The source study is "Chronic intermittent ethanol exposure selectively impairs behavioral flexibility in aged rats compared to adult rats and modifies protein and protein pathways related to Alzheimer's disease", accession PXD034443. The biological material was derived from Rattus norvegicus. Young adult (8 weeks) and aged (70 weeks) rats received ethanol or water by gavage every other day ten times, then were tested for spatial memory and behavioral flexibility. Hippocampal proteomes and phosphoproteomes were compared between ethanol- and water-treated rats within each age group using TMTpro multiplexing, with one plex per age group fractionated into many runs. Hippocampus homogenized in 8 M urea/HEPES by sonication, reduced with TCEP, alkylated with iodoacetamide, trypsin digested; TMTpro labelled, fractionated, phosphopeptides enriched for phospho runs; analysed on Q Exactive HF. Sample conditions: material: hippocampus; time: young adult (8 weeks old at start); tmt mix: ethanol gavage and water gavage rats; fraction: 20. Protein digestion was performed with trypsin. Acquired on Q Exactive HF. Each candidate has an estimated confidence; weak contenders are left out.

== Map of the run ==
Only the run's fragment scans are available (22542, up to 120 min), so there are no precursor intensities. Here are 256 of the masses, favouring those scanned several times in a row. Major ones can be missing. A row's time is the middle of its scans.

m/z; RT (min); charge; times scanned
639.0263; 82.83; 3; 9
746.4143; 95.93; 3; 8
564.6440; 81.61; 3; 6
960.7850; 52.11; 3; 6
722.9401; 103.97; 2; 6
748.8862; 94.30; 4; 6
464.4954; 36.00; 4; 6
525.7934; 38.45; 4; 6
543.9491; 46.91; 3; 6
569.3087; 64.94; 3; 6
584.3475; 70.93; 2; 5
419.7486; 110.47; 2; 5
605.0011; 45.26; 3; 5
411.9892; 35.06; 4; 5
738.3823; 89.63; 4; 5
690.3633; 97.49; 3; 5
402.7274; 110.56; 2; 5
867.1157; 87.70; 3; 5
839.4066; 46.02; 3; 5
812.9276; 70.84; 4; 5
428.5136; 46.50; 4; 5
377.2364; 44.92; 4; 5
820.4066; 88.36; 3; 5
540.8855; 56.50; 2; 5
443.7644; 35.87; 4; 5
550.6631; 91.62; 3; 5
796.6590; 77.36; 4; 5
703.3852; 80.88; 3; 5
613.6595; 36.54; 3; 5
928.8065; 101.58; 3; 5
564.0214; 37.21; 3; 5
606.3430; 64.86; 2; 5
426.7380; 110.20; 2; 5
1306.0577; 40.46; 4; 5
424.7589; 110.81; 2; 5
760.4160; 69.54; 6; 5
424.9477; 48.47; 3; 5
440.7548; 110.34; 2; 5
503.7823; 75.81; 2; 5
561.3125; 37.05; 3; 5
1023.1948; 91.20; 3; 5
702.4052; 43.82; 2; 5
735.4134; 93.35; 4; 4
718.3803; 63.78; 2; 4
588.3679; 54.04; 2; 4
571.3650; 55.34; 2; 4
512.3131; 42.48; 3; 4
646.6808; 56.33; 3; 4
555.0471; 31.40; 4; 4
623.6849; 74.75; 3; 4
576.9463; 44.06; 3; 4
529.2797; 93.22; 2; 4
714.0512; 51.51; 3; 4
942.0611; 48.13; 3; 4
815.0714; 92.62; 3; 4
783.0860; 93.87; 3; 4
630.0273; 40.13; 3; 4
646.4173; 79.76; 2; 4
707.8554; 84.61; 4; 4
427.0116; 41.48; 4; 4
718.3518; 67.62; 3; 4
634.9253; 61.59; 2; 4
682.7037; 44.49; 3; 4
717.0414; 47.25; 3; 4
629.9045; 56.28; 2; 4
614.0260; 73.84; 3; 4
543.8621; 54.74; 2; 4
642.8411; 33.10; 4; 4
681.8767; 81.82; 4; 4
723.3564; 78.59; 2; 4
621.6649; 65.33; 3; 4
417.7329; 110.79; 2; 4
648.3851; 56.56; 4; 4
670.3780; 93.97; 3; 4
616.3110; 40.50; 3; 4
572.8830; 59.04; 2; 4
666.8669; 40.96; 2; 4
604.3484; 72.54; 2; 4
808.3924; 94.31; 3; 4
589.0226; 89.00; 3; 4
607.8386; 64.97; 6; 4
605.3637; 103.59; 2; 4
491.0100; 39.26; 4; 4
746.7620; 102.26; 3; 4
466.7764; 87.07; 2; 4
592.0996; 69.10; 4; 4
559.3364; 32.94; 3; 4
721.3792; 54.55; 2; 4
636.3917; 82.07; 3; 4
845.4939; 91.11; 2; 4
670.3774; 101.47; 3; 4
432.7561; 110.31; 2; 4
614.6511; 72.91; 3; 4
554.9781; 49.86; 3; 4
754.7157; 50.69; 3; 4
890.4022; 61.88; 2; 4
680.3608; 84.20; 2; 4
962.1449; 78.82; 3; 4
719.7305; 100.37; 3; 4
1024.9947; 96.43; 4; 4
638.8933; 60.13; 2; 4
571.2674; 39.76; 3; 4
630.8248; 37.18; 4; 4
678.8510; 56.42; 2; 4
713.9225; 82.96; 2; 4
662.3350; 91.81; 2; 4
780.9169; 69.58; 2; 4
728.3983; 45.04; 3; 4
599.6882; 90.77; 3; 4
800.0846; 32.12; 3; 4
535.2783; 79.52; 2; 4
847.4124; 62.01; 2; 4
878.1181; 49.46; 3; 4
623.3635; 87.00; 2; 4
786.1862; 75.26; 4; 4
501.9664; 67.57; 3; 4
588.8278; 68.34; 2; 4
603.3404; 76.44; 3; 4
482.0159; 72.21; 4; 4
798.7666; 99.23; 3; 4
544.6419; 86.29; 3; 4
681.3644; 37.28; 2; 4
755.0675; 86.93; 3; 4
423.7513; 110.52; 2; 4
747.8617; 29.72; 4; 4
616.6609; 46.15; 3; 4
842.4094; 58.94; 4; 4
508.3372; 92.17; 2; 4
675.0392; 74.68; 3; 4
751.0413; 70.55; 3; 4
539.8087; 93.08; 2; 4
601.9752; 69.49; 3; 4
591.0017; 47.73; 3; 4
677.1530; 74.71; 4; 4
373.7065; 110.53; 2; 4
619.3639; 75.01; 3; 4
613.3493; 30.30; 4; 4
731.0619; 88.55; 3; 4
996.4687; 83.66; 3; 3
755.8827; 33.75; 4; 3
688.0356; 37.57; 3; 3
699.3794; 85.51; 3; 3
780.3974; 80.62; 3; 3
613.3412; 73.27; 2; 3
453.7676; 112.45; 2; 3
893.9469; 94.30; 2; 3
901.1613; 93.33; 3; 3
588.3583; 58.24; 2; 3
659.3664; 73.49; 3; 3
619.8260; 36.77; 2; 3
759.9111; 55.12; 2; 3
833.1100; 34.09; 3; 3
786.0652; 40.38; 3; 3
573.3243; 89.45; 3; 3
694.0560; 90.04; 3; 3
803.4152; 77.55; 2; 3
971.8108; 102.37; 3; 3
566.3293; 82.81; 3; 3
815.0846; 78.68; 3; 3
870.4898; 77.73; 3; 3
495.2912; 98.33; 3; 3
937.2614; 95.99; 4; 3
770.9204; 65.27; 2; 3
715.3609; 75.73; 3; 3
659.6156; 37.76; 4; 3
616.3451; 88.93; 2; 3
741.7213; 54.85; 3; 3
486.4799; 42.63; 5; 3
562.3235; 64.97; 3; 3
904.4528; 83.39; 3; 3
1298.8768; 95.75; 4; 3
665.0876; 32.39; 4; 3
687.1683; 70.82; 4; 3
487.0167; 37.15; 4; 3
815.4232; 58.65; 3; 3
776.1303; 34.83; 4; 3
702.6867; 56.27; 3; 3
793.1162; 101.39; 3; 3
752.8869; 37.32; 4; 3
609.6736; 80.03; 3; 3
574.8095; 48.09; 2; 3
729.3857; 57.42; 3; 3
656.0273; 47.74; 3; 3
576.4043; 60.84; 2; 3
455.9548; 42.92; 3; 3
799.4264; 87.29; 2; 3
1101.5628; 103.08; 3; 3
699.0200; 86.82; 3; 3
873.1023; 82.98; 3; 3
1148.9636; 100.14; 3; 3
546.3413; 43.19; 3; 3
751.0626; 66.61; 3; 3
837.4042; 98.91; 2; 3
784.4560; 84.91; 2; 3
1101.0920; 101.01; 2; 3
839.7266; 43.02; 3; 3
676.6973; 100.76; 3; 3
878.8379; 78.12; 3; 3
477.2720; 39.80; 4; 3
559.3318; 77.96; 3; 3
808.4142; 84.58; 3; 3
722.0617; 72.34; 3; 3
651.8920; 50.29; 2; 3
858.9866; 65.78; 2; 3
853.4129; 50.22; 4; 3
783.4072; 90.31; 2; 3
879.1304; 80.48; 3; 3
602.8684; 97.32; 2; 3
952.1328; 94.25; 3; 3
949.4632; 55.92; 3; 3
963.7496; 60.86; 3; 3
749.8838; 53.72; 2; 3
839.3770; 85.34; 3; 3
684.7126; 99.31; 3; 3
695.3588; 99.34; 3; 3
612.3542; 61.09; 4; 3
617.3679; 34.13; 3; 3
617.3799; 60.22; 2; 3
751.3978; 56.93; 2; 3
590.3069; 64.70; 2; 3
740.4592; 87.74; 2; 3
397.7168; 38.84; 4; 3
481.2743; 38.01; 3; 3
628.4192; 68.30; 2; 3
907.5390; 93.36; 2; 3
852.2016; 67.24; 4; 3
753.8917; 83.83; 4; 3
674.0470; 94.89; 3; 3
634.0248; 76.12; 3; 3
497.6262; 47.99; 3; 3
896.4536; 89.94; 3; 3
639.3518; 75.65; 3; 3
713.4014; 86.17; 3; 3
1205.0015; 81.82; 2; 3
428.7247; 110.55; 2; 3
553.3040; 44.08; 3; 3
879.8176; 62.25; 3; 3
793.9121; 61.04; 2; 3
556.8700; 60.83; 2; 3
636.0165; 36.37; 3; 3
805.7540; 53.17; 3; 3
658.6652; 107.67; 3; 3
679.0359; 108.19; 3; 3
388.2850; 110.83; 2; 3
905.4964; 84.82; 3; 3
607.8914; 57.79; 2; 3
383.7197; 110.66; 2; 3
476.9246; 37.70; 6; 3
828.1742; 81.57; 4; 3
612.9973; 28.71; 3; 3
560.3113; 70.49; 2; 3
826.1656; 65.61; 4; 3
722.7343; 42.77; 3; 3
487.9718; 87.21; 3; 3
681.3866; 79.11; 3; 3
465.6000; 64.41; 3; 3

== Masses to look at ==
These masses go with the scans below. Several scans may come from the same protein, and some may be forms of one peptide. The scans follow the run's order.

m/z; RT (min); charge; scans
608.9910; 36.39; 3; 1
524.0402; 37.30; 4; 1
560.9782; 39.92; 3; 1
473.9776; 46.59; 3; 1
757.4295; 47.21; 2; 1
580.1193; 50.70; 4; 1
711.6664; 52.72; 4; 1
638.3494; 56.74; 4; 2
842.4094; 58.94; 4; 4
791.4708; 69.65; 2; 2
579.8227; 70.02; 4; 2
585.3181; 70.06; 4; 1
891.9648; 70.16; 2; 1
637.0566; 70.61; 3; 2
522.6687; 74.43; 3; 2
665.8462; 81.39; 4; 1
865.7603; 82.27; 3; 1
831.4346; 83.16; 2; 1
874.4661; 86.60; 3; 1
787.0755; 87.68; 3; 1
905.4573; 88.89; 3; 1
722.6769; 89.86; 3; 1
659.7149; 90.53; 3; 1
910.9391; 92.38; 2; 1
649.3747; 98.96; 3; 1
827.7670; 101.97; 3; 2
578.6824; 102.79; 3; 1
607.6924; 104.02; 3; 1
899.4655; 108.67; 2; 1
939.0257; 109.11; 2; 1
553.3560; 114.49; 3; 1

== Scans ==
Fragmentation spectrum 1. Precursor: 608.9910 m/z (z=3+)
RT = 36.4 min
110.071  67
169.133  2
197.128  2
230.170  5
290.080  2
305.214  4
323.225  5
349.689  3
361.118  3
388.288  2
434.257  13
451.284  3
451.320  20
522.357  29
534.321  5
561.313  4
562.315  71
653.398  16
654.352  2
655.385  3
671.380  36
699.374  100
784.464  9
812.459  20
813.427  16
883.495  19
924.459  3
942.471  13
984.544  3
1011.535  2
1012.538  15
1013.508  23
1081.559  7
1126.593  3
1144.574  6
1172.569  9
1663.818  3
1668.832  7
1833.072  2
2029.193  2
Matches:
1. (+304.21)-EQHIAEC(+57.02)MAK(+304.21) - near certain, 99%
Protein: Large ribosomal subunit protein mL64 (Gadd45gip1, Q5XJW2)
Peak labels: immonium H (110.071), int(EC(+57.02)) (290.080), whole tag (305.214), int(AEC(+57.02)) (361.118), b1 (434.257), y1 (451.320), y2 (522.357), a2 (534.321), b2 (562.315), y3 (653.398), a3 (671.380), b3 (699.374), a4 (784.464), b4 (812.459), y4 (813.427), b5 (883.495), y5-H2O (924.459), y5 (942.471), a6 (984.544), b6 (1012.538), y6 (1013.508), y7 (1126.593), a7 (1144.574), b7 (1172.569)

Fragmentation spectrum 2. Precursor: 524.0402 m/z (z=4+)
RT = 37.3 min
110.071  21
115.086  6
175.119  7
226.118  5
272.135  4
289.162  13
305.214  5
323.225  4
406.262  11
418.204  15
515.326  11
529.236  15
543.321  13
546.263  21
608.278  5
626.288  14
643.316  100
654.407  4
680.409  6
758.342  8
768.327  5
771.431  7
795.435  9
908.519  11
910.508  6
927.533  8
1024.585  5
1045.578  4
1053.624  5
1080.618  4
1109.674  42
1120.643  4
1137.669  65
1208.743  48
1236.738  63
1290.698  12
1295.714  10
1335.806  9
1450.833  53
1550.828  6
Matches:
1. (+304.21)-THLDRPLVVDPQENR - near certain, 99%
Protein: Voltage-dependent P/Q-type calcium channel subunit alpha-1A (Cacna1a, P54282)
Peak labels: immonium H (110.071), y1 (175.119), int(PQ) (226.118), y2-NH3 (272.135), y2 (289.162), whole tag (305.214), b1 (406.262), y3 (418.204), a2 (515.326), y4-NH3 (529.236), b2 (543.321), y4 (546.263), y5-NH3 (626.288), y5 (643.316), y6 (758.342), b4 (771.431), b5-NH3 (910.508), b5 (927.533), b6 (1024.585), a7 (1109.674), b7-NH3 (1120.643), b7 (1137.669), a8 (1208.743), b8 (1236.738), b9 (1335.806), b10 (1450.833), y13 (1550.828)

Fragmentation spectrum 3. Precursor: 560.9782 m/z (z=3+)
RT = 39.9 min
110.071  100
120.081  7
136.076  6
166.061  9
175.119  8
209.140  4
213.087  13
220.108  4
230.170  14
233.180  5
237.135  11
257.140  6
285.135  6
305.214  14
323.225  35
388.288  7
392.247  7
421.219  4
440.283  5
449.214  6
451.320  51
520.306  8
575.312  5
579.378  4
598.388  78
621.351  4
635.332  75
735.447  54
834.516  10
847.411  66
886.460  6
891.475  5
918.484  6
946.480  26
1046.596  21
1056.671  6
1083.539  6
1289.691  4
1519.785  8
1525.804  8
Matches:
1. (+304.21)-SQDPDVHFK(+304.21) - near certain, 99%
Protein: Clathrin heavy chain 1 (Cltc, P11442)
Peak labels: immonium H (110.071), immonium F (120.081), int(VH-CO) (209.140), int(DP) (213.087), int(VH) (237.135), int(HF-CO) (257.140), int(HF) (285.135), whole tag (305.214), b1 (392.247), int(PDVH) (449.214), y1 (451.320), b2 (520.306), y2 (598.388), b3 (635.332), y3 (735.447), y4 (834.516), b5 (847.411), a6 (918.484), b6 (946.480), y6 (1046.596), b7 (1083.539), y8 (1289.691)

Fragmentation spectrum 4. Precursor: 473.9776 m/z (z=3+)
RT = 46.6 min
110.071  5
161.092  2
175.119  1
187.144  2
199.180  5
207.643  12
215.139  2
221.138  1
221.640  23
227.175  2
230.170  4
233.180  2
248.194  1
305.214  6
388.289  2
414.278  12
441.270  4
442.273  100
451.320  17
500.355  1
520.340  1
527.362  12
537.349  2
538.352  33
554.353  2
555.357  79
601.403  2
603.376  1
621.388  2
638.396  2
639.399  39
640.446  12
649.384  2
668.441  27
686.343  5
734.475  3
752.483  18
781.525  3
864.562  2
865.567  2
Matches:
1. (+304.21)-HLLLTSK(+304.21) - near certain, 99%
Protein: Obg-like ATPase 1 (Ola1, A0JPJ7)
Peak labels: immonium H (110.071), int(LT-CO) (187.144), int(LL-CO) (199.180), int(LT) (215.139), b1++ (221.640), int(LL) (227.175), whole tag (305.214), a1 (414.278), b1 (442.273), y1 (451.320), y2-H2O (520.340), a2 (527.362), b2-H2O (537.349), y2 (538.352), b2 (555.357), y3-H2O (621.388), y3 (639.399), a3 (640.446), b3 (668.441), y4-H2O (734.475), y4 (752.483), b4 (781.525), b5-H2O (864.562), y5 (865.567)

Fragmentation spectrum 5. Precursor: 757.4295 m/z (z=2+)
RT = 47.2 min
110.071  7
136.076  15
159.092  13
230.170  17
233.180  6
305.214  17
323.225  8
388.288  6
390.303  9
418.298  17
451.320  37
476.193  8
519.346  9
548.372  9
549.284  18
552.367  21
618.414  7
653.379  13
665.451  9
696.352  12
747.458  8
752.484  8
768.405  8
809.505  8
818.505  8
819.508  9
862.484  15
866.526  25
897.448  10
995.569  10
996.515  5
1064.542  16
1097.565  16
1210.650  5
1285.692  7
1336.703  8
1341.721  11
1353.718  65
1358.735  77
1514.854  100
Matches:
1. (+304.21)-EDFPQAAK(+304.21) - very likely, 90%
Protein: Fibronectin type III and SPRY domain-containing protein 1 (Fsd1, A0A9K3Y875)
Peak labels: whole tag (305.214), y1 (451.320), b2 (549.284), b3 (696.352), y5 (818.505)

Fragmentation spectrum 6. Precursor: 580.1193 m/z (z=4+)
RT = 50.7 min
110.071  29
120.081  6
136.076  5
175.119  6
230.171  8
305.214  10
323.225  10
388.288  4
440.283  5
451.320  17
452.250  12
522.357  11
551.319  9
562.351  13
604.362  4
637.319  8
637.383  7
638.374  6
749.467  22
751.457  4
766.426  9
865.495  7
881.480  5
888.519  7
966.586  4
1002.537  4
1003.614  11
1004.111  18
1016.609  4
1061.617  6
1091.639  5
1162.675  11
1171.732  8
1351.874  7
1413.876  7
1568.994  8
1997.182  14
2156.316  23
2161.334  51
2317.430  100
Matches:
1. (+304.21)-K(+304.21)GGDGLK(+304.21)PPPIIGR - toss-up, 60%
Protein: Obg-like ATPase 1 (Ola1, A0JPJ7), if the peptide is right
Peak labels: y1 (175.119), whole tag (305.214), y7 (749.467), b4 (966.586), y10 (1351.874), b7 (1568.994)

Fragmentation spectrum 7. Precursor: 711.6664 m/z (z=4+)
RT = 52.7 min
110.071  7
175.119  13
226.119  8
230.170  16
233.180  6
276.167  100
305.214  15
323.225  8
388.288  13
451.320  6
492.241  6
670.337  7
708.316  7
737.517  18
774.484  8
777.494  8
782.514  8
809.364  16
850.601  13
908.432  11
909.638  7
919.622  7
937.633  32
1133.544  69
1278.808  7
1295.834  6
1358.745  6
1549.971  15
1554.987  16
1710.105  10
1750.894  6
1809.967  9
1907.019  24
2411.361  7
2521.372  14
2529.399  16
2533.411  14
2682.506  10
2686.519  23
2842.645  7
Matches:
1. (+304.21)-K(+304.21)LSPPFK(+304.21)PQVTSETDTR - near certain, 99%
Protein: RAC-alpha serine/threonine-protein kinase (Akt1, P47196)
Peak labels: y1 (175.119), int(PQ) (226.119), y2 (276.167), whole tag (305.214), y4 (492.241), y6 (708.316), b1 (737.517), int(PPFK(+304.21)) (774.484), y7 (809.364), b2 (850.601), y8 (908.432), a3 (909.638), b3-H2O (919.622), b3 (937.633), y10 (1133.544), b6 (1278.808), y13 (1809.967), y14 (1907.019)

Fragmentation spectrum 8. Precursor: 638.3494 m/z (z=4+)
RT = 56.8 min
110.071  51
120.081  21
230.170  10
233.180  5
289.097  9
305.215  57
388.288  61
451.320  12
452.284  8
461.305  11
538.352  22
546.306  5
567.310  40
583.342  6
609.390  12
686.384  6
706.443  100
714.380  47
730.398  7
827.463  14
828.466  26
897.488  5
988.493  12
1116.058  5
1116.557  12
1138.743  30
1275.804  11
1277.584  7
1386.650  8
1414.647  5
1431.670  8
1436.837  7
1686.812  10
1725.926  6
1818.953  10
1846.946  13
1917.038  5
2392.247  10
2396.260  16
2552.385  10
Matches:
1. (+304.21)-FDFLC(+57.02)QC(+57.02)HK(+304.21)PASK(+304.21) - near certain, 99%
Protein: Obg-like ATPase 1 (Ola1, A0JPJ7)
Peak labels: immonium H (110.071), immonium F (120.081), int(C(+57.02)Q) (289.097), whole tag (305.215), y1 (451.320), b1 (452.284), y2 (538.352), b2 (567.310), y3 (609.390), a3 (686.384), y4 (706.443), b3 (714.380), int(C(+57.02)HK(+304.21)) (730.398), b4 (827.463), y5 (1138.743), y6 (1275.804)

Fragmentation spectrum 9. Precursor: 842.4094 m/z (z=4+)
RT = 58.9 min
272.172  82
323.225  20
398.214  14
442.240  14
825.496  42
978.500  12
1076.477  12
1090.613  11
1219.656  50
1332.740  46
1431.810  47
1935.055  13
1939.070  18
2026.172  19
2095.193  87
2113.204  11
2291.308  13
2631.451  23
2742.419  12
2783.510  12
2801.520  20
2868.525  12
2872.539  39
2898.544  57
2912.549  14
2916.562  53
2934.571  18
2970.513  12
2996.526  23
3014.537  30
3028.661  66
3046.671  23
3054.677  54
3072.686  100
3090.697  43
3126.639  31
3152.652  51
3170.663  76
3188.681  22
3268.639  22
Matches: not identified

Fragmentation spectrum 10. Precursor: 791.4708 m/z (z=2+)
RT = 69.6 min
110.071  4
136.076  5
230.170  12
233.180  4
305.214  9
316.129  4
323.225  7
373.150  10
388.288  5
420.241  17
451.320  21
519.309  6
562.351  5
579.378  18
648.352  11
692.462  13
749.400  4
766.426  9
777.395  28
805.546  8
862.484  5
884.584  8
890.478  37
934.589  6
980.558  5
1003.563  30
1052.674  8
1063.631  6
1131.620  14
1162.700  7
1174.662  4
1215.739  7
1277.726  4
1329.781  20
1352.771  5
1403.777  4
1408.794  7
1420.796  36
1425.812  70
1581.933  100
Matches:
1. (+304.21)-DVEELIQK(+304.21) - near certain, 99%
Protein: Paralemmin A kinase anchor protein (Pakap, A0A8I6A5A3)
Peak labels: whole tag (305.214), b1 (420.241), y1 (451.320), b2 (519.309), y2-NH3 (562.351), y2 (579.378), b3 (648.352), y3 (692.462), a4 (749.400), b4 (777.395), y4 (805.546), a5 (862.484), b5 (890.478), y5 (934.589), b6 (1003.563), y6 (1063.631), b7 (1131.620), y7 (1162.700), precursor (1581.933)

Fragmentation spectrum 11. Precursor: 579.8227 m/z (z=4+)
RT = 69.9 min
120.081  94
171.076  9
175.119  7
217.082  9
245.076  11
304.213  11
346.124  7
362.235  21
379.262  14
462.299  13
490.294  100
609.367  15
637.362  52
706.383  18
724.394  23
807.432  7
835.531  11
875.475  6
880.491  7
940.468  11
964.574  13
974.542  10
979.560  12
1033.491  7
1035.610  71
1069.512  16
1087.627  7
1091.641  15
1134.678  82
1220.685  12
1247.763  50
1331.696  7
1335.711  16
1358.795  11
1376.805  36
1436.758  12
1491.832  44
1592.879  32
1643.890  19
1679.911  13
Matches:
1. (+304.21)-GQFSTDELVAEVEK(+304.21)R - near certain, 99%
Protein: Clathrin heavy chain 1 (Cltc, P11442)
Peak labels: immonium F (120.081), y1 (175.119), int(TD) (217.082), int(DE) (245.076), y2++ (304.213), int(TDE) (346.124), b1 (362.235), a2 (462.299), b2 (490.294), a3 (609.367), b3 (637.362), b4-H2O (706.383), b4 (724.394), b5-H2O (807.432), y4 (835.531), b6 (940.468), y5 (964.574), y6 (1035.610), b7 (1069.512), y7 (1134.678), y8 (1247.763), y9-H2O (1358.795), y9 (1376.805), y10 (1491.832), y11 (1592.879), y12 (1679.911)

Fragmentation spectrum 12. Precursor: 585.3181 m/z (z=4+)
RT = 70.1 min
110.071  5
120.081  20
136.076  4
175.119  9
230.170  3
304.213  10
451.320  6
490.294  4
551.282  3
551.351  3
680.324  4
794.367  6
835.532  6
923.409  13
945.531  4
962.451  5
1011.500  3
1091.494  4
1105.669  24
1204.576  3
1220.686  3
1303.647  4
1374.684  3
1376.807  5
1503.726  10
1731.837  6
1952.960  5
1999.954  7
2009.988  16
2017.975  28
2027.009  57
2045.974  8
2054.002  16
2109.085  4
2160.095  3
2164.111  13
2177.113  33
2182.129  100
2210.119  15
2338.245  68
Against scan 11, the neutral mass is about 21.98 Da heavier. Shared peaks include scan 11's b2, y1, y2++, y4 and y9. Shifted by that mass: that scan's b6 to 962.451, b7 to 1091.494.
Matches:
1. (+304.21)-GQFSTDELVAEVEK(+304.21)R plus a sodium ion in place of a proton (+21.982 Da), site not determined - very likely, 90%
Protein: Clathrin heavy chain 1 (Cltc, P11442)
Peak labels: immonium F (120.081), y1 (175.119), y2++ (304.213), b2 (490.294), y4 (835.532), b6 (962.451), b7 (1091.494), b8 (1204.576), b9 (1303.647), b10 (1374.684), y9 (1376.807), b11 (1503.726), b13 (1731.837), precursor (2338.245)

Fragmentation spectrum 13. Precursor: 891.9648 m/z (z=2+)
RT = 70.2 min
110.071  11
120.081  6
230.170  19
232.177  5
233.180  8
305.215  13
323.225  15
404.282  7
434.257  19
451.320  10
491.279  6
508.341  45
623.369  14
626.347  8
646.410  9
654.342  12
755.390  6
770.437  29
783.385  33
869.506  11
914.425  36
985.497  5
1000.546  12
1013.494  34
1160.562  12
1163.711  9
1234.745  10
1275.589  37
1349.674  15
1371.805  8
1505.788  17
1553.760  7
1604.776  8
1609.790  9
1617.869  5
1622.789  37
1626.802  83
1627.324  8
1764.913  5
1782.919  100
Matches:
1. (+304.21)-EGYEMVFDGK(+304.21) - near certain, 99%
Protein: Glutamate decarboxylase 2 (Gad2, Q05683)
Peak labels: immonium F (120.081), whole tag (305.215), b1 (434.257), y1 (451.320), b2 (491.279), y2 (508.341), y3 (623.369), a3 (626.347), b3 (654.342), a4 (755.390), y4 (770.437), b4 (783.385), y5 (869.506), b5 (914.425), a6 (985.497), y6 (1000.546), b6 (1013.494), b7 (1160.562), b8 (1275.589), y9 (1349.674), precursor (1782.919)

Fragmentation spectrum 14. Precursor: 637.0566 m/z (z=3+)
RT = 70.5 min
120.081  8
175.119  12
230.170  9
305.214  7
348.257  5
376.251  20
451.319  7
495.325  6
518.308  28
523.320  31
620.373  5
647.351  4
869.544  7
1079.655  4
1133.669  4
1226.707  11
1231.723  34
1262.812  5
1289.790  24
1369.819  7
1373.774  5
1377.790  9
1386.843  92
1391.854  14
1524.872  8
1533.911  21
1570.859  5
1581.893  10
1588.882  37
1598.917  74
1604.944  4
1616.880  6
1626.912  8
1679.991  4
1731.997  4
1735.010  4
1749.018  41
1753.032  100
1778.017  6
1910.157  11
Matches:
1. (+304.21)-AFPPLK(+304.21)EPVFR - near certain, 99%
Protein: Small ribosomal subunit protein mS23 (Mrps23, D3ZIN7)
Peak labels: immonium F (120.081), y1 (175.119), whole tag (305.214), a1 (348.257), b1 (376.251), a2 (495.325), y4 (518.308), b2 (523.320), b3 (620.373), y5 (647.351), int(PPLK(+304.21)E) (869.544), y6 (1079.655), b6 (1262.812), y8 (1289.790), y9-NH3 (1369.819), y9 (1386.843), b7 (1391.854), y10 (1533.911)

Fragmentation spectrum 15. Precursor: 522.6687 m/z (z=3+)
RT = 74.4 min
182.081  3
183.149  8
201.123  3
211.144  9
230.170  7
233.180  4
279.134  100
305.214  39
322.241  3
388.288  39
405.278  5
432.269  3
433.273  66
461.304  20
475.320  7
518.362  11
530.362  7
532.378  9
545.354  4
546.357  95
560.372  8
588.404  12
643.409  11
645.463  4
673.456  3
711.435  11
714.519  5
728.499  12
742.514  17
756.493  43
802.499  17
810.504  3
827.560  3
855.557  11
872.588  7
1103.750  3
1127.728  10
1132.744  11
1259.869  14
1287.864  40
Matches:
1. (+304.21)-QLPLVK(+304.21)PY - near certain, 99%
Protein: Clathrin heavy chain 1 (Cltc, P11442)
Peak labels: y1 (182.081), int(LP-CO) (183.149), int(LP) (211.144), y2 (279.134), whole tag (305.214), a1 (405.278), b1 (433.273), a2 (518.362), int(K(+304.21)P) (530.362), int(VK(+304.21)) (532.378), b2 (546.357), b3 (643.409), int(LVK(+304.21)) (645.463), y3 (711.435), a4 (728.499), int(PLVK(+304.21)) (742.514), b4 (756.493), y4 (810.504), b5 (855.557), a6 (1259.869), b6 (1287.864)

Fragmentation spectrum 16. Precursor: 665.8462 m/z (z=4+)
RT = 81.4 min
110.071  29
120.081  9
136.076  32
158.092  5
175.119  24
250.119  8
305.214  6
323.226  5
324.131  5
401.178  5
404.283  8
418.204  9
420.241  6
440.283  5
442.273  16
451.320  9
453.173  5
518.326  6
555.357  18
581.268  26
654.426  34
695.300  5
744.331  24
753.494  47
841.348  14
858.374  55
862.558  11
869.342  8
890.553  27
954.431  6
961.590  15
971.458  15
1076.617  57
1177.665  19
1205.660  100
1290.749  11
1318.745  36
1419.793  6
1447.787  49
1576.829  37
Matches:
1. (+304.21)-HIVVHADELEELINYYQDR - near certain, 99%
Protein: Clathrin heavy chain 1 (Cltc, P11442)
Peak labels: immonium H (110.071), immonium Y (136.076), y1-NH3 (158.092), y1 (175.119), whole tag (305.214), int(HAD) (324.131), y3-NH3 (401.178), y3 (418.204), b1 (442.273), int(HADE) (453.173), b2 (555.357), y4 (581.268), b3 (654.426), y5 (744.331), b4 (753.494), y6-NH3 (841.348), y6 (858.374), a5 (862.558), b5 (890.553), b6 (961.590), y7 (971.458), b7 (1076.617), a8 (1177.665), b8 (1205.660), a9 (1290.749), b9 (1318.745), a10 (1419.793), b10 (1447.787), b11 (1576.829)

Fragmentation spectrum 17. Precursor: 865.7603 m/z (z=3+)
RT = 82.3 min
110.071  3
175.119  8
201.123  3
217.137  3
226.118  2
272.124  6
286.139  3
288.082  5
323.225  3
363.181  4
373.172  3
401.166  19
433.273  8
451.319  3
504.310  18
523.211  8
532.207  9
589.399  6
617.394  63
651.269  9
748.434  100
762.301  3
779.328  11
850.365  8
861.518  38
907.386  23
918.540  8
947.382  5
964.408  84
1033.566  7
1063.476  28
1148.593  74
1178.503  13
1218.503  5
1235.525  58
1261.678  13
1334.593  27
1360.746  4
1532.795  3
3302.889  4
Matches:
1. (+304.21)-QAIMIGDDIVGDVGGAQQC(+57.02)GMR - near certain, 99%
Protein: Phospholysine phosphohistidine inorganic pyrophosphate phosphatase (Lhpp, Q5I0D5)
Peak labels: y1 (175.119), int(VGD) (272.124), int(IGD) (286.139), int(GDD) (288.082), y3 (363.181), int(IGDD) (401.166), b1 (433.273), b2 (504.310), y4 (523.211), a3 (589.399), b3 (617.394), y5 (651.269), b4 (748.434), y6-NH3 (762.301), y6 (779.328), y7 (850.365), b5 (861.518), y8 (907.386), b6 (918.540), y9-NH3 (947.382), y9 (964.408), b7 (1033.566), y10 (1063.476), b8 (1148.593), y11 (1178.503), y12-NH3 (1218.503), y12 (1235.525), b9 (1261.678), y13 (1334.593), b10 (1360.746), b12 (1532.795)

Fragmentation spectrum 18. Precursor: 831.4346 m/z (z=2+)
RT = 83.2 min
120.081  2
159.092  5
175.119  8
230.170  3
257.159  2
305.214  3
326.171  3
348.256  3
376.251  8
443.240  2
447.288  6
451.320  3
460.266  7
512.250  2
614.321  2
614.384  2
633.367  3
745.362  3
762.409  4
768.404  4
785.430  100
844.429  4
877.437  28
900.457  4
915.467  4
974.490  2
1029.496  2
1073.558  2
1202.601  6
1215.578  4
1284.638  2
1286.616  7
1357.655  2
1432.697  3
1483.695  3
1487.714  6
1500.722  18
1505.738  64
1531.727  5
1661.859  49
Matches:
1. (+304.21)-AAWEDPVEWVR - near certain, 99%
Protein: Neuron navigator 1 (Nav1, D4A5I4)
Peak labels: immonium W (159.092), y1 (175.119), y2-NH3 (257.159), whole tag (305.214), int(PVE) (326.171), a1 (348.256), b1 (376.251), y3-NH3 (443.240), b2 (447.288), y3 (460.266), int(PVEW) (512.250), b3 (633.367), b4 (762.409), y6-NH3 (768.404), y6 (785.430), b5 (877.437), y7 (900.457), b6 (974.490), y8 (1029.496), b7 (1073.558), b8 (1202.601), y9 (1215.578), y10 (1286.616), precursor (1661.859)

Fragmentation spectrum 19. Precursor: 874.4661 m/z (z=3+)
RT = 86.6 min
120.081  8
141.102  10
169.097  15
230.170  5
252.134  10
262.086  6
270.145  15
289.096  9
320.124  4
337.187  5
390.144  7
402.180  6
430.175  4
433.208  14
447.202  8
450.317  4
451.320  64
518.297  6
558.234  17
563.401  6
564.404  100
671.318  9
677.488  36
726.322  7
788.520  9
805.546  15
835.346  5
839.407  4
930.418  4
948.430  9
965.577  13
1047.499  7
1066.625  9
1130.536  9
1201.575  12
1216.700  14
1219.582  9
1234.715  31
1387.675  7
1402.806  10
Matches:
1. LGFDISEGEVTAPAPATC(+57.02)QILK(+304.21) - near certain, 99%
Protein: Phospholysine phosphohistidine inorganic pyrophosphate phosphatase (Lhpp, Q5I0D5)
Peak labels: immonium F (120.081), int(AP-CO) (141.102), int(AP) (169.097), int(TAP-H2O) (252.134), int(TC(+57.02)) (262.086), int(TAP) (270.145), int(C(+57.02)Q) (289.096), int(GFD) (320.124), int(APAP) (337.187), int(TC(+57.02)Q) (390.144), int(C(+57.02)QI) (402.180), int(PATC(+57.02)) (430.175), b4 (433.208), y1 (451.320), int(PATC(+57.02)Q) (558.234), y2 (564.404), int(PATC(+57.02)QI) (671.318), y3 (677.488), y4-NH3 (788.520), y4 (805.546), b9-H2O (930.418), b9 (948.430), y5 (965.577), b10 (1047.499), y6 (1066.625), b11-H2O (1130.536), b12-H2O (1201.575), y8-H2O (1216.700), b12 (1219.582), y8 (1234.715), b14 (1387.675), y10 (1402.806)

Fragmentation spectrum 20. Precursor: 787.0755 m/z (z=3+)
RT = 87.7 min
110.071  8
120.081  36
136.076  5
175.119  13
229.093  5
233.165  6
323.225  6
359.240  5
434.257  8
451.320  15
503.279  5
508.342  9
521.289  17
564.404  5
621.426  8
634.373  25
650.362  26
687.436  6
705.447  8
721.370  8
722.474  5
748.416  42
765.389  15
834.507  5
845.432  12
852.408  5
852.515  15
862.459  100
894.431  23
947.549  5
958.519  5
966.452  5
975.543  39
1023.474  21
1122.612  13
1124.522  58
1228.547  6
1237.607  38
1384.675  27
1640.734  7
Matches:
1. (+304.21)-ESLNNLFITEEDYQALR - near certain, 99%
Protein: Clathrin heavy chain 1 (Cltc, P11442)
Peak labels: immonium F (120.081), immonium Y (136.076), y1 (175.119), int(NN) (229.093), y3 (359.240), b1 (434.257), b2-H2O (503.279), b2 (521.289), b3 (634.373), y5 (650.362), b4 (748.416), y6 (765.389), b5-NH3 (845.432), b5 (862.459), y7 (894.431), a6 (947.549), b6-NH3 (958.519), b6 (975.543), y8 (1023.474), b7 (1122.612), y9 (1124.522), y10 (1237.607), y11 (1384.675)

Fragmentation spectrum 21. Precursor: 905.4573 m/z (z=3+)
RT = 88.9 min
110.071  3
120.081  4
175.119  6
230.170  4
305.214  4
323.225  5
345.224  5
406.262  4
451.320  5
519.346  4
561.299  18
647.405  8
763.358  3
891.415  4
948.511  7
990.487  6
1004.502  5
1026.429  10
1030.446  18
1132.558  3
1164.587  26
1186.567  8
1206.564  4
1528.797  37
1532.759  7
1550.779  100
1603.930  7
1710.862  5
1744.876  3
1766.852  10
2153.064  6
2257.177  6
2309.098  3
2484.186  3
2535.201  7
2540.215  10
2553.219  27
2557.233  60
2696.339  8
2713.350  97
Matches:
1. (+304.21)-TLQWDTDPSVLQLQSDSELGR with a sodium ion in place of a proton (+21.982 Da) (unlocalised) - very likely, 90%
Protein: Cytoplasmic dynein 1 intermediate chain 1 (Dync1i1, Q63100)
Peak labels: y1 (175.119), whole tag (305.214), y3 (345.224), b1 (406.262), b2 (519.346), y5 (561.299), b3 (647.405), y7 (763.358), y8 (891.415), b5 (948.511), y9 (1004.502), y10 (1132.558), b7 (1186.567), y14 (1528.797), b12 (1710.862), y16 (1766.852), y20 (2309.098)

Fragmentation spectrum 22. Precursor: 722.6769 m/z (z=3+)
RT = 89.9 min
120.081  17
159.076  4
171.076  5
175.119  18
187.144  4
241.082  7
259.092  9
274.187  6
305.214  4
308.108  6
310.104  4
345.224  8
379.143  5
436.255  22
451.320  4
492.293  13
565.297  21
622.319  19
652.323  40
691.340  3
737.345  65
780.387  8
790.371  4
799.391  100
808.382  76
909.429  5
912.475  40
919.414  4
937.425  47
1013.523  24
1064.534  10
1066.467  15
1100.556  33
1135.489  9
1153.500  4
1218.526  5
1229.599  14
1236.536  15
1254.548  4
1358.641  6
Matches:
1. (+304.21)-MEGN(+0.98)AEESTLFC(+57.02)FAVR - near certain, 99%
Protein: Clathrin heavy chain 1 (Cltc, P11442)
Peak labels: immonium F (120.081), y1 (175.119), int(EE-H2O) (241.082), int(EE) (259.092), y2 (274.187), whole tag (305.214), int(FC(+57.02)) (308.108), y3 (345.224), int(C(+57.02)FA) (379.143), b1 (436.255), y4 (492.293), b2 (565.297), b3 (622.319), y5 (652.323), b4 (737.345), a5 (780.387), b5-H2O (790.371), y6 (799.391), b5 (808.382), a6 (909.429), y7 (912.475), b6-H2O (919.414), b6 (937.425), y8 (1013.523), b7 (1066.467), y9 (1100.556), b8-H2O (1135.489), b8 (1153.500), y10 (1229.599), b9-H2O (1236.536), b9 (1254.548), y11 (1358.641)

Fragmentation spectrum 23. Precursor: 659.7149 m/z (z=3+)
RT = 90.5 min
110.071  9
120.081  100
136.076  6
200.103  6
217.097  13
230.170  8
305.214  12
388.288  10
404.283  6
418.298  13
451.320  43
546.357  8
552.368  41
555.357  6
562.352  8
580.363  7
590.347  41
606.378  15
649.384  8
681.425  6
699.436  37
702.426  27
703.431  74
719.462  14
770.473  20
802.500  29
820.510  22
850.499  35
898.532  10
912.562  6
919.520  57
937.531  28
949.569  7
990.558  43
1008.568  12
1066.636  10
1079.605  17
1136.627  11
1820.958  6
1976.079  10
Matches:
1. (+304.21)-VGEIFSAAGAAFTK(+304.21) - near certain, 99%
Protein: BPTF-associated chromatin complex component 1 (Rnasek, A0A8I5ZM61)
Peak labels: immonium F (120.081), int(AAG) (200.103), whole tag (305.214), b1 (404.283), y1 (451.320), y2 (552.368), a3 (562.352), b3 (590.347), y3-H2O (681.425), y3 (699.436), b4 (703.431), y4 (770.473), b5 (850.499), y6 (898.532), b6-H2O (919.520), b6 (937.531), b7-H2O (990.558), b7 (1008.568), b8 (1079.605), b9 (1136.627)

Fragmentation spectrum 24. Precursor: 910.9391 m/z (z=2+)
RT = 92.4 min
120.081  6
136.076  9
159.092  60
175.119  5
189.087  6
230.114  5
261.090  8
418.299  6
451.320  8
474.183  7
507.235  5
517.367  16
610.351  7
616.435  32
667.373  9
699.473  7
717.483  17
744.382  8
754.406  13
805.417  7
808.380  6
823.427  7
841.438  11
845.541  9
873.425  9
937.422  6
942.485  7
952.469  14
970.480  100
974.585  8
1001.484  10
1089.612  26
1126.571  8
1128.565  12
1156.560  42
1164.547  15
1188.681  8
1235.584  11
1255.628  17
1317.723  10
Matches:
1. (+304.21)-GTFGSSEWVMESTV - near certain, 99%
Protein: Leucine-rich repeat and fibronectin type-III domain-containing protein 2 (Lrfn2, Q460M5)
Peak labels: immonium F (120.081), immonium W (159.092), int(ST) (189.087), int(ME) (261.090), b3 (610.351), b4 (667.373), b5 (754.406), b6-H2O (823.427), b6 (841.438), a7 (942.485), b7-H2O (952.469), b7 (970.480), a8 (1128.565), b8 (1156.560), b9 (1255.628)

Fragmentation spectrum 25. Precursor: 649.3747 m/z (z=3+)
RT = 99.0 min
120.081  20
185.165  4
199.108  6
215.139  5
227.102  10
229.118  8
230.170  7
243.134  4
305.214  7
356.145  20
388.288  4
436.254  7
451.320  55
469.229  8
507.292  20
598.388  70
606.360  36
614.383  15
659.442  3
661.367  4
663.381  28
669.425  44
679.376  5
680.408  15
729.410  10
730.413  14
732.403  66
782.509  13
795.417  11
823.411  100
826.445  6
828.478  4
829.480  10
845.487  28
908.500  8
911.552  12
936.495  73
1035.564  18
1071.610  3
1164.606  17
Matches:
1. (+304.21)-MAVGC(+57.02)LVELAFK(+304.21) - near certain, 99%
Protein: Histone deacetylase (Hdac5, A0A8I6G4R8)
Peak labels: immonium F (120.081), int(EL-CO) (215.139), int(VE) (229.118), int(EL) (243.134), whole tag (305.214), b1 (436.254), y1 (451.320), b2 (507.292), y2 (598.388), b3 (606.360), b4 (663.381), y3 (669.425), y4 (782.509), a5 (795.417), b5 (823.411), a6 (908.500), y5 (911.552), b6 (936.495), b7 (1035.564), b8 (1164.606)

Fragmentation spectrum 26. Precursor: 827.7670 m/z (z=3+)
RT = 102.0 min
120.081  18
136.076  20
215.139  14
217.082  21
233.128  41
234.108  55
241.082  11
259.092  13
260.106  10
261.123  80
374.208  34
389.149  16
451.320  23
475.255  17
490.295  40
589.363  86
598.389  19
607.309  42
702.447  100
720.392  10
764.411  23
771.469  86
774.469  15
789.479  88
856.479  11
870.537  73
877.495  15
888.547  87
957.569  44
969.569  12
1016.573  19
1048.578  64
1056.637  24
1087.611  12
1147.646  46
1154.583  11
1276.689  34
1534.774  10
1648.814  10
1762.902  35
Matches:
1. (+304.21)-GQVLSVC(+57.02)VEEENIIPYITN - near certain, 99%
Protein: Clathrin heavy chain 1 (Cltc, P11442)
Peak labels: immonium Y (136.076), int(IT) (215.139), y2-NH3 (217.082), int(PY-CO) (233.128), y2 (234.108), int(EE-H2O) (241.082), int(EE) (259.092), int(VC(+57.02)) (260.106), int(PY) (261.123), int(IPY) (374.208), int(C(+57.02)VE) (389.149), int(PYIT) (475.255), b2 (490.295), b3 (589.363), y5 (607.309), b4 (702.447), y6 (720.392), b5-H2O (771.469), b5 (789.479), b6-H2O (870.537), b6 (888.547), b7 (1048.578), b8 (1147.646), b9 (1276.689), b11 (1534.774), b12 (1648.814)

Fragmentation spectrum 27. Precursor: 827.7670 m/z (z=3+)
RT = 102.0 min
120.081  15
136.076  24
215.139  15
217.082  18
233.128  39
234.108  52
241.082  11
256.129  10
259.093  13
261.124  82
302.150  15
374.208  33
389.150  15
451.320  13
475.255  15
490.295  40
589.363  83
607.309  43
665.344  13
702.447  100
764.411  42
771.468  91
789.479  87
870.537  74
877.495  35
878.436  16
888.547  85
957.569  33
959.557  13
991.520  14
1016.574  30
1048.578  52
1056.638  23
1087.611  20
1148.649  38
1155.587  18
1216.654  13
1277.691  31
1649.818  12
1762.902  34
Same precursor as scan 26 and at about the same time. Shared peaks include scan 26's b2, b3, b4, b5, b6, b7, y2 and y5.
Matches:
1. (+304.21)-GQVLSVC(+57.02)VEEENIIPYITN - very likely, 90%
Protein: Clathrin heavy chain 1 (Cltc, P11442)
Peak labels: immonium Y (136.076), int(IT) (215.139), y2-NH3 (217.082), int(PY-CO) (233.128), y2 (234.108), int(EE-H2O) (241.082), int(EE) (259.093), int(PY) (261.124), int(IPY) (374.208), int(C(+57.02)VE) (389.150), int(PYIT) (475.255), b2 (490.295), b3 (589.363), y5 (607.309), b4 (702.447), b5-H2O (771.468), b5 (789.479), b6-H2O (870.537), b6 (888.547), b7 (1048.578)

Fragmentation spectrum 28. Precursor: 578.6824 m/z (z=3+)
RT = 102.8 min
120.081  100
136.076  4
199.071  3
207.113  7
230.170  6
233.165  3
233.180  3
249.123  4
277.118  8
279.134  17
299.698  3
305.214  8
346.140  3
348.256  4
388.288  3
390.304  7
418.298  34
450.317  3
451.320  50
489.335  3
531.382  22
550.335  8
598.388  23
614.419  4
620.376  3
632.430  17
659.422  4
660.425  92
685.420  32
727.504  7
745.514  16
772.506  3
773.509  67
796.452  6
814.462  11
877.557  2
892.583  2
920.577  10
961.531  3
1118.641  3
Matches:
1. (+304.21)-LIELFESFK(+304.21) - near certain, 99%
Protein: Clathrin heavy chain 1 (Cltc, P11442)
Peak labels: immonium F (120.081), int(FE-CO) (249.123), int(FE) (277.118), y2++ (299.698), whole tag (305.214), a1 (390.304), b1 (418.298), y1 (451.320), b2 (531.382), y2 (598.388), a3 (632.430), b3 (660.425), y3 (685.420), a4 (745.514), b4 (773.509), y4-H2O (796.452), y4 (814.462), a5 (892.583), b5 (920.577), y5 (961.531), b7-H2O (1118.641)

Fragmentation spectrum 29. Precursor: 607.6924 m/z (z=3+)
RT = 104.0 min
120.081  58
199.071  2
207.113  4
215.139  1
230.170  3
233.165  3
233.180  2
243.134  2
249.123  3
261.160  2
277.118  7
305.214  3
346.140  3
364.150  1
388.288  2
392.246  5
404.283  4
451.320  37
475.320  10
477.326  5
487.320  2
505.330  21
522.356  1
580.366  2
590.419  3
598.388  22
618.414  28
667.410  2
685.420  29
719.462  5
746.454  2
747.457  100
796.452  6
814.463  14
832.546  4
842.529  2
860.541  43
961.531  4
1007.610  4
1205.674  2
Compared with scan 28, the neutral mass is about 87.03 Da heavier. Shared peaks include scan 28's y1, y2, y3, y4 and y5. Shifted by that mass: that scan's b1 to 505.330 (b2 here), b2 to 618.414 (b3 here), b3 to 747.457 (b4 here), b4 to 860.541 (b5 here), b5 to 1007.610 (b6 here).
Matches:
1. (+304.21)-SLIELFESFK(+304.21) - near certain, 99%
Protein: Clathrin heavy chain 1 (Cltc, P11442)
Peak labels: immonium F (120.081), int(IE-CO) (215.139), int(LF-CO) (233.165), int(IE) (243.134), int(FE-CO) (249.123), int(LF) (261.160), int(FE) (277.118), whole tag (305.214), int(FES-H2O) (346.140), int(FES) (364.150), b1 (392.246), y1 (451.320), b2-H2O (487.320), b2 (505.330), a3 (590.419), y2 (598.388), b3 (618.414), y3-H2O (667.410), y3 (685.420), a4 (719.462), b4 (747.457), y4-H2O (796.452), y4 (814.463), a5 (832.546), b5-H2O (842.529), b5 (860.541), y5 (961.531), b6 (1007.610), b8-H2O (1205.674)

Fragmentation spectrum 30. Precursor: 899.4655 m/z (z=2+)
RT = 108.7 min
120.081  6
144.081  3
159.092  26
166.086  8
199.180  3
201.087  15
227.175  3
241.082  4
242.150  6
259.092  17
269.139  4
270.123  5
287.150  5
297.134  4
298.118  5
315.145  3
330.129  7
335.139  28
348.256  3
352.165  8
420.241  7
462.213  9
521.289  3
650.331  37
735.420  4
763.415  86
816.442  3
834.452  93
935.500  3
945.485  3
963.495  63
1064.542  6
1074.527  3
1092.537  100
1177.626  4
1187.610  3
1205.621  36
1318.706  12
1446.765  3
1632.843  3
Matches:
1. (+304.21)-DTELAEELLQWF - near certain, 99%
Protein: Clathrin heavy chain 1 (Cltc, P11442)
Peak labels: immonium F (120.081), immonium W (159.092), y1 (166.086), int(LL-CO) (199.180), int(AE) (201.087), int(LL) (227.175), int(EE-H2O) (241.082), int(LQ) (242.150), int(EE) (259.092), int(QW-CO) (287.150), int(QW) (315.145), int(AEE) (330.129), y2 (352.165), b1 (420.241), y3-H2O (462.213), b2 (521.289), b3 (650.331), a4 (735.420), b4 (763.415), b5-H2O (816.442), b5 (834.452), a6 (935.500), b6-H2O (945.485), b6 (963.495), a7 (1064.542), b7-H2O (1074.527), b7 (1092.537), a8 (1177.626), b8-H2O (1187.610), b8 (1205.621), b9 (1318.706), b10 (1446.765), b11 (1632.843)

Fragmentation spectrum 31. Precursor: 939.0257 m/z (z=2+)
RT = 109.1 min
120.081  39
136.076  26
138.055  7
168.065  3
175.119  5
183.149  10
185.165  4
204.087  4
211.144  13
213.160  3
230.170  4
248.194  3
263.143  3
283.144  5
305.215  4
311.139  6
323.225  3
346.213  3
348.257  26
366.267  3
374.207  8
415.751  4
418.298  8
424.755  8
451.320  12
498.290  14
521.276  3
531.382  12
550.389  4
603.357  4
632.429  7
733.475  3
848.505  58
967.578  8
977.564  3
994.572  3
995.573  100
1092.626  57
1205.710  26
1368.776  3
Matches:
1. (+304.21)-IITTDFPLYFVIM - near certain, 99%
Protein: Ankyrin 1 (Ank1, A0A8I5ZJ94)
Peak labels: immonium F (120.081), immonium Y (136.076), int(PL-CO) (183.149), int(VI-CO) (185.165), int(PL) (211.144), int(VI) (213.160), y2 (263.143), int(YF-CO) (283.144), whole tag (305.215), int(YF) (311.139), int(PLY) (374.207), b1 (418.298), int(FPLY) (521.276), b2 (531.382), b3 (632.429), b4 (733.475), b5 (848.505), a6 (967.578), b6-H2O (977.564), b6 (995.573), b7 (1092.626), b8 (1205.710), b9 (1368.776)

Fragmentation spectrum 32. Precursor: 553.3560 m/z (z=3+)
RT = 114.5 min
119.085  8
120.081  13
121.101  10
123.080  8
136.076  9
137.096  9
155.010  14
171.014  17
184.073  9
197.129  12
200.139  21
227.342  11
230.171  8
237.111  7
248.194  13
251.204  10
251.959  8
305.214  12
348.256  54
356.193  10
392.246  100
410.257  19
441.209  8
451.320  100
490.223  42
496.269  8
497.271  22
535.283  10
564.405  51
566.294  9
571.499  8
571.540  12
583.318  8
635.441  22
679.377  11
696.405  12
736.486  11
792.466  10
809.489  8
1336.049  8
Matches:
1. NLQNLLILTAIK(+304.21) - near certain, 99%
Protein: Clathrin heavy chain 1 (Cltc, P11442)
Peak labels: a2 (200.139), whole tag (305.214), b3 (356.193), y1 (451.320), y2 (564.405), b5-NH3 (566.294), b5 (583.318), y3 (635.441), b6-NH3 (679.377), b6 (696.405), y4 (736.486), b7-NH3 (792.466), b7 (809.489)

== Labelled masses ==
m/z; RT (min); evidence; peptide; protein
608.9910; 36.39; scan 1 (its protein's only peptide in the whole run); (+304.21)-EQHIAEC(+57.02)MAK(+304.21); Gadd45gip1 (rests on one peptide)
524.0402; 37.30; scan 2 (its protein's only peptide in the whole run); (+304.21)-THLDRPLVVDPQENR; Cacna1a (rests on one peptide)
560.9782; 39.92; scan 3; (+304.21)-SQDPDVHFK(+304.21); Cltc
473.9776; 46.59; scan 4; (+304.21)-HLLLTSK(+304.21); Ola1
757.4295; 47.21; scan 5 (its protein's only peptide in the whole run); (+304.21)-EDFPQAAK(+304.21); Fsd1 (rests on one peptide)
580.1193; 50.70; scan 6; (+304.21)-K(+304.21)GGDGLK(+304.21)PPPIIGR (uncertain); Ola1, if the peptide is right
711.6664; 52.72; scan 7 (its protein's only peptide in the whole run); (+304.21)-K(+304.21)LSPPFK(+304.21)PQVTSETDTR; Akt1 (rests on one peptide)
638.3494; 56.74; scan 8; (+304.21)-FDFLC(+57.02)QC(+57.02)HK(+304.21)PASK(+304.21); Ola1
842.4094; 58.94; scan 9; no label; -
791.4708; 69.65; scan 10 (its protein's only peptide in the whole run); (+304.21)-DVEELIQK(+304.21); Pakap (rests on one peptide)
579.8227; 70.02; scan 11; (+304.21)-GQFSTDELVAEVEK(+304.21)R; Cltc
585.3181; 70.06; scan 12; (+304.21)-GQFSTDELVAEVEK(+304.21)R with a sodium ion in place of a proton (+21.982 Da) (unlocalised); Cltc
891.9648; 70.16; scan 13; (+304.21)-EGYEMVFDGK(+304.21); Gad2
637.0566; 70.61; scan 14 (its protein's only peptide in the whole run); (+304.21)-AFPPLK(+304.21)EPVFR; Mrps23 (rests on one peptide)
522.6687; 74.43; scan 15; (+304.21)-QLPLVK(+304.21)PY; Cltc
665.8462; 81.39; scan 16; (+304.21)-HIVVHADELEELINYYQDR; Cltc
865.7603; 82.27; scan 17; (+304.21)-QAIMIGDDIVGDVGGAQQC(+57.02)GMR; Lhpp
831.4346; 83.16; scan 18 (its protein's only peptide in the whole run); (+304.21)-AAWEDPVEWVR; Nav1 (rests on one peptide)
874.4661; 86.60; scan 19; LGFDISEGEVTAPAPATC(+57.02)QILK(+304.21); Lhpp
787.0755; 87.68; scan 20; (+304.21)-ESLNNLFITEEDYQALR; Cltc
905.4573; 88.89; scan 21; (+304.21)-TLQWDTDPSVLQLQSDSELGR with a sodium ion in place of a proton (+21.982 Da); the site is not settled; Dync1i1
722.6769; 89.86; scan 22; (+304.21)-MEGN(+0.98)AEESTLFC(+57.02)FAVR; Cltc
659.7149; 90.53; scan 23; (+304.21)-VGEIFSAAGAAFTK(+304.21); Rnasek
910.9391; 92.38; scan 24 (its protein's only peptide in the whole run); (+304.21)-GTFGSSEWVMESTV; Lrfn2 (rests on one peptide)
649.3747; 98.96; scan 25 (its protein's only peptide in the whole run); (+304.21)-MAVGC(+57.02)LVELAFK(+304.21); Hdac5 (rests on one peptide)
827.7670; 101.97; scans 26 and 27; (+304.21)-GQVLSVC(+57.02)VEEENIIPYITN; Cltc
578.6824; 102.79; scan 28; (+304.21)-LIELFESFK(+304.21); Cltc
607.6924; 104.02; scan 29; (+304.21)-SLIELFESFK(+304.21); Cltc
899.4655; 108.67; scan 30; (+304.21)-DTELAEELLQWF; Cltc
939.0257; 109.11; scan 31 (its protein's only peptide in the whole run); (+304.21)-IITTDFPLYFVIM; Ank1 (rests on one peptide)
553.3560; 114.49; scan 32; NLQNLLILTAIK(+304.21); Cltc

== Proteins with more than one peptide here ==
- Scans 3, 11, 12, 15, 16, 20, 22, 26, 27, 28, 29, 30 and 32: 11 peptides of Clathrin heavy chain 1 (Cltc, P11442). These scans cover residues 206-221, 322-340, 697-706, 722-730, 838-852, 1023-1034, 1275-1293, 1444-1451, 1465-1481 and 1546-1557 of its 1675 residues.
- Scans 4 and 8: 2 peptides of Obg-like ATPase 1 (Ola1, A0JPJ7). These scans cover residues 71-83 and 217-223 of its 396 residues. Scan 6 may belong here too.
- Scans 17 and 19: 2 peptides of Phospholysine phosphohistidine inorganic pyrophosphate phosphatase (Lhpp, Q5I0D5). These scans cover residues 71-92 and 208-229 of its 270 residues.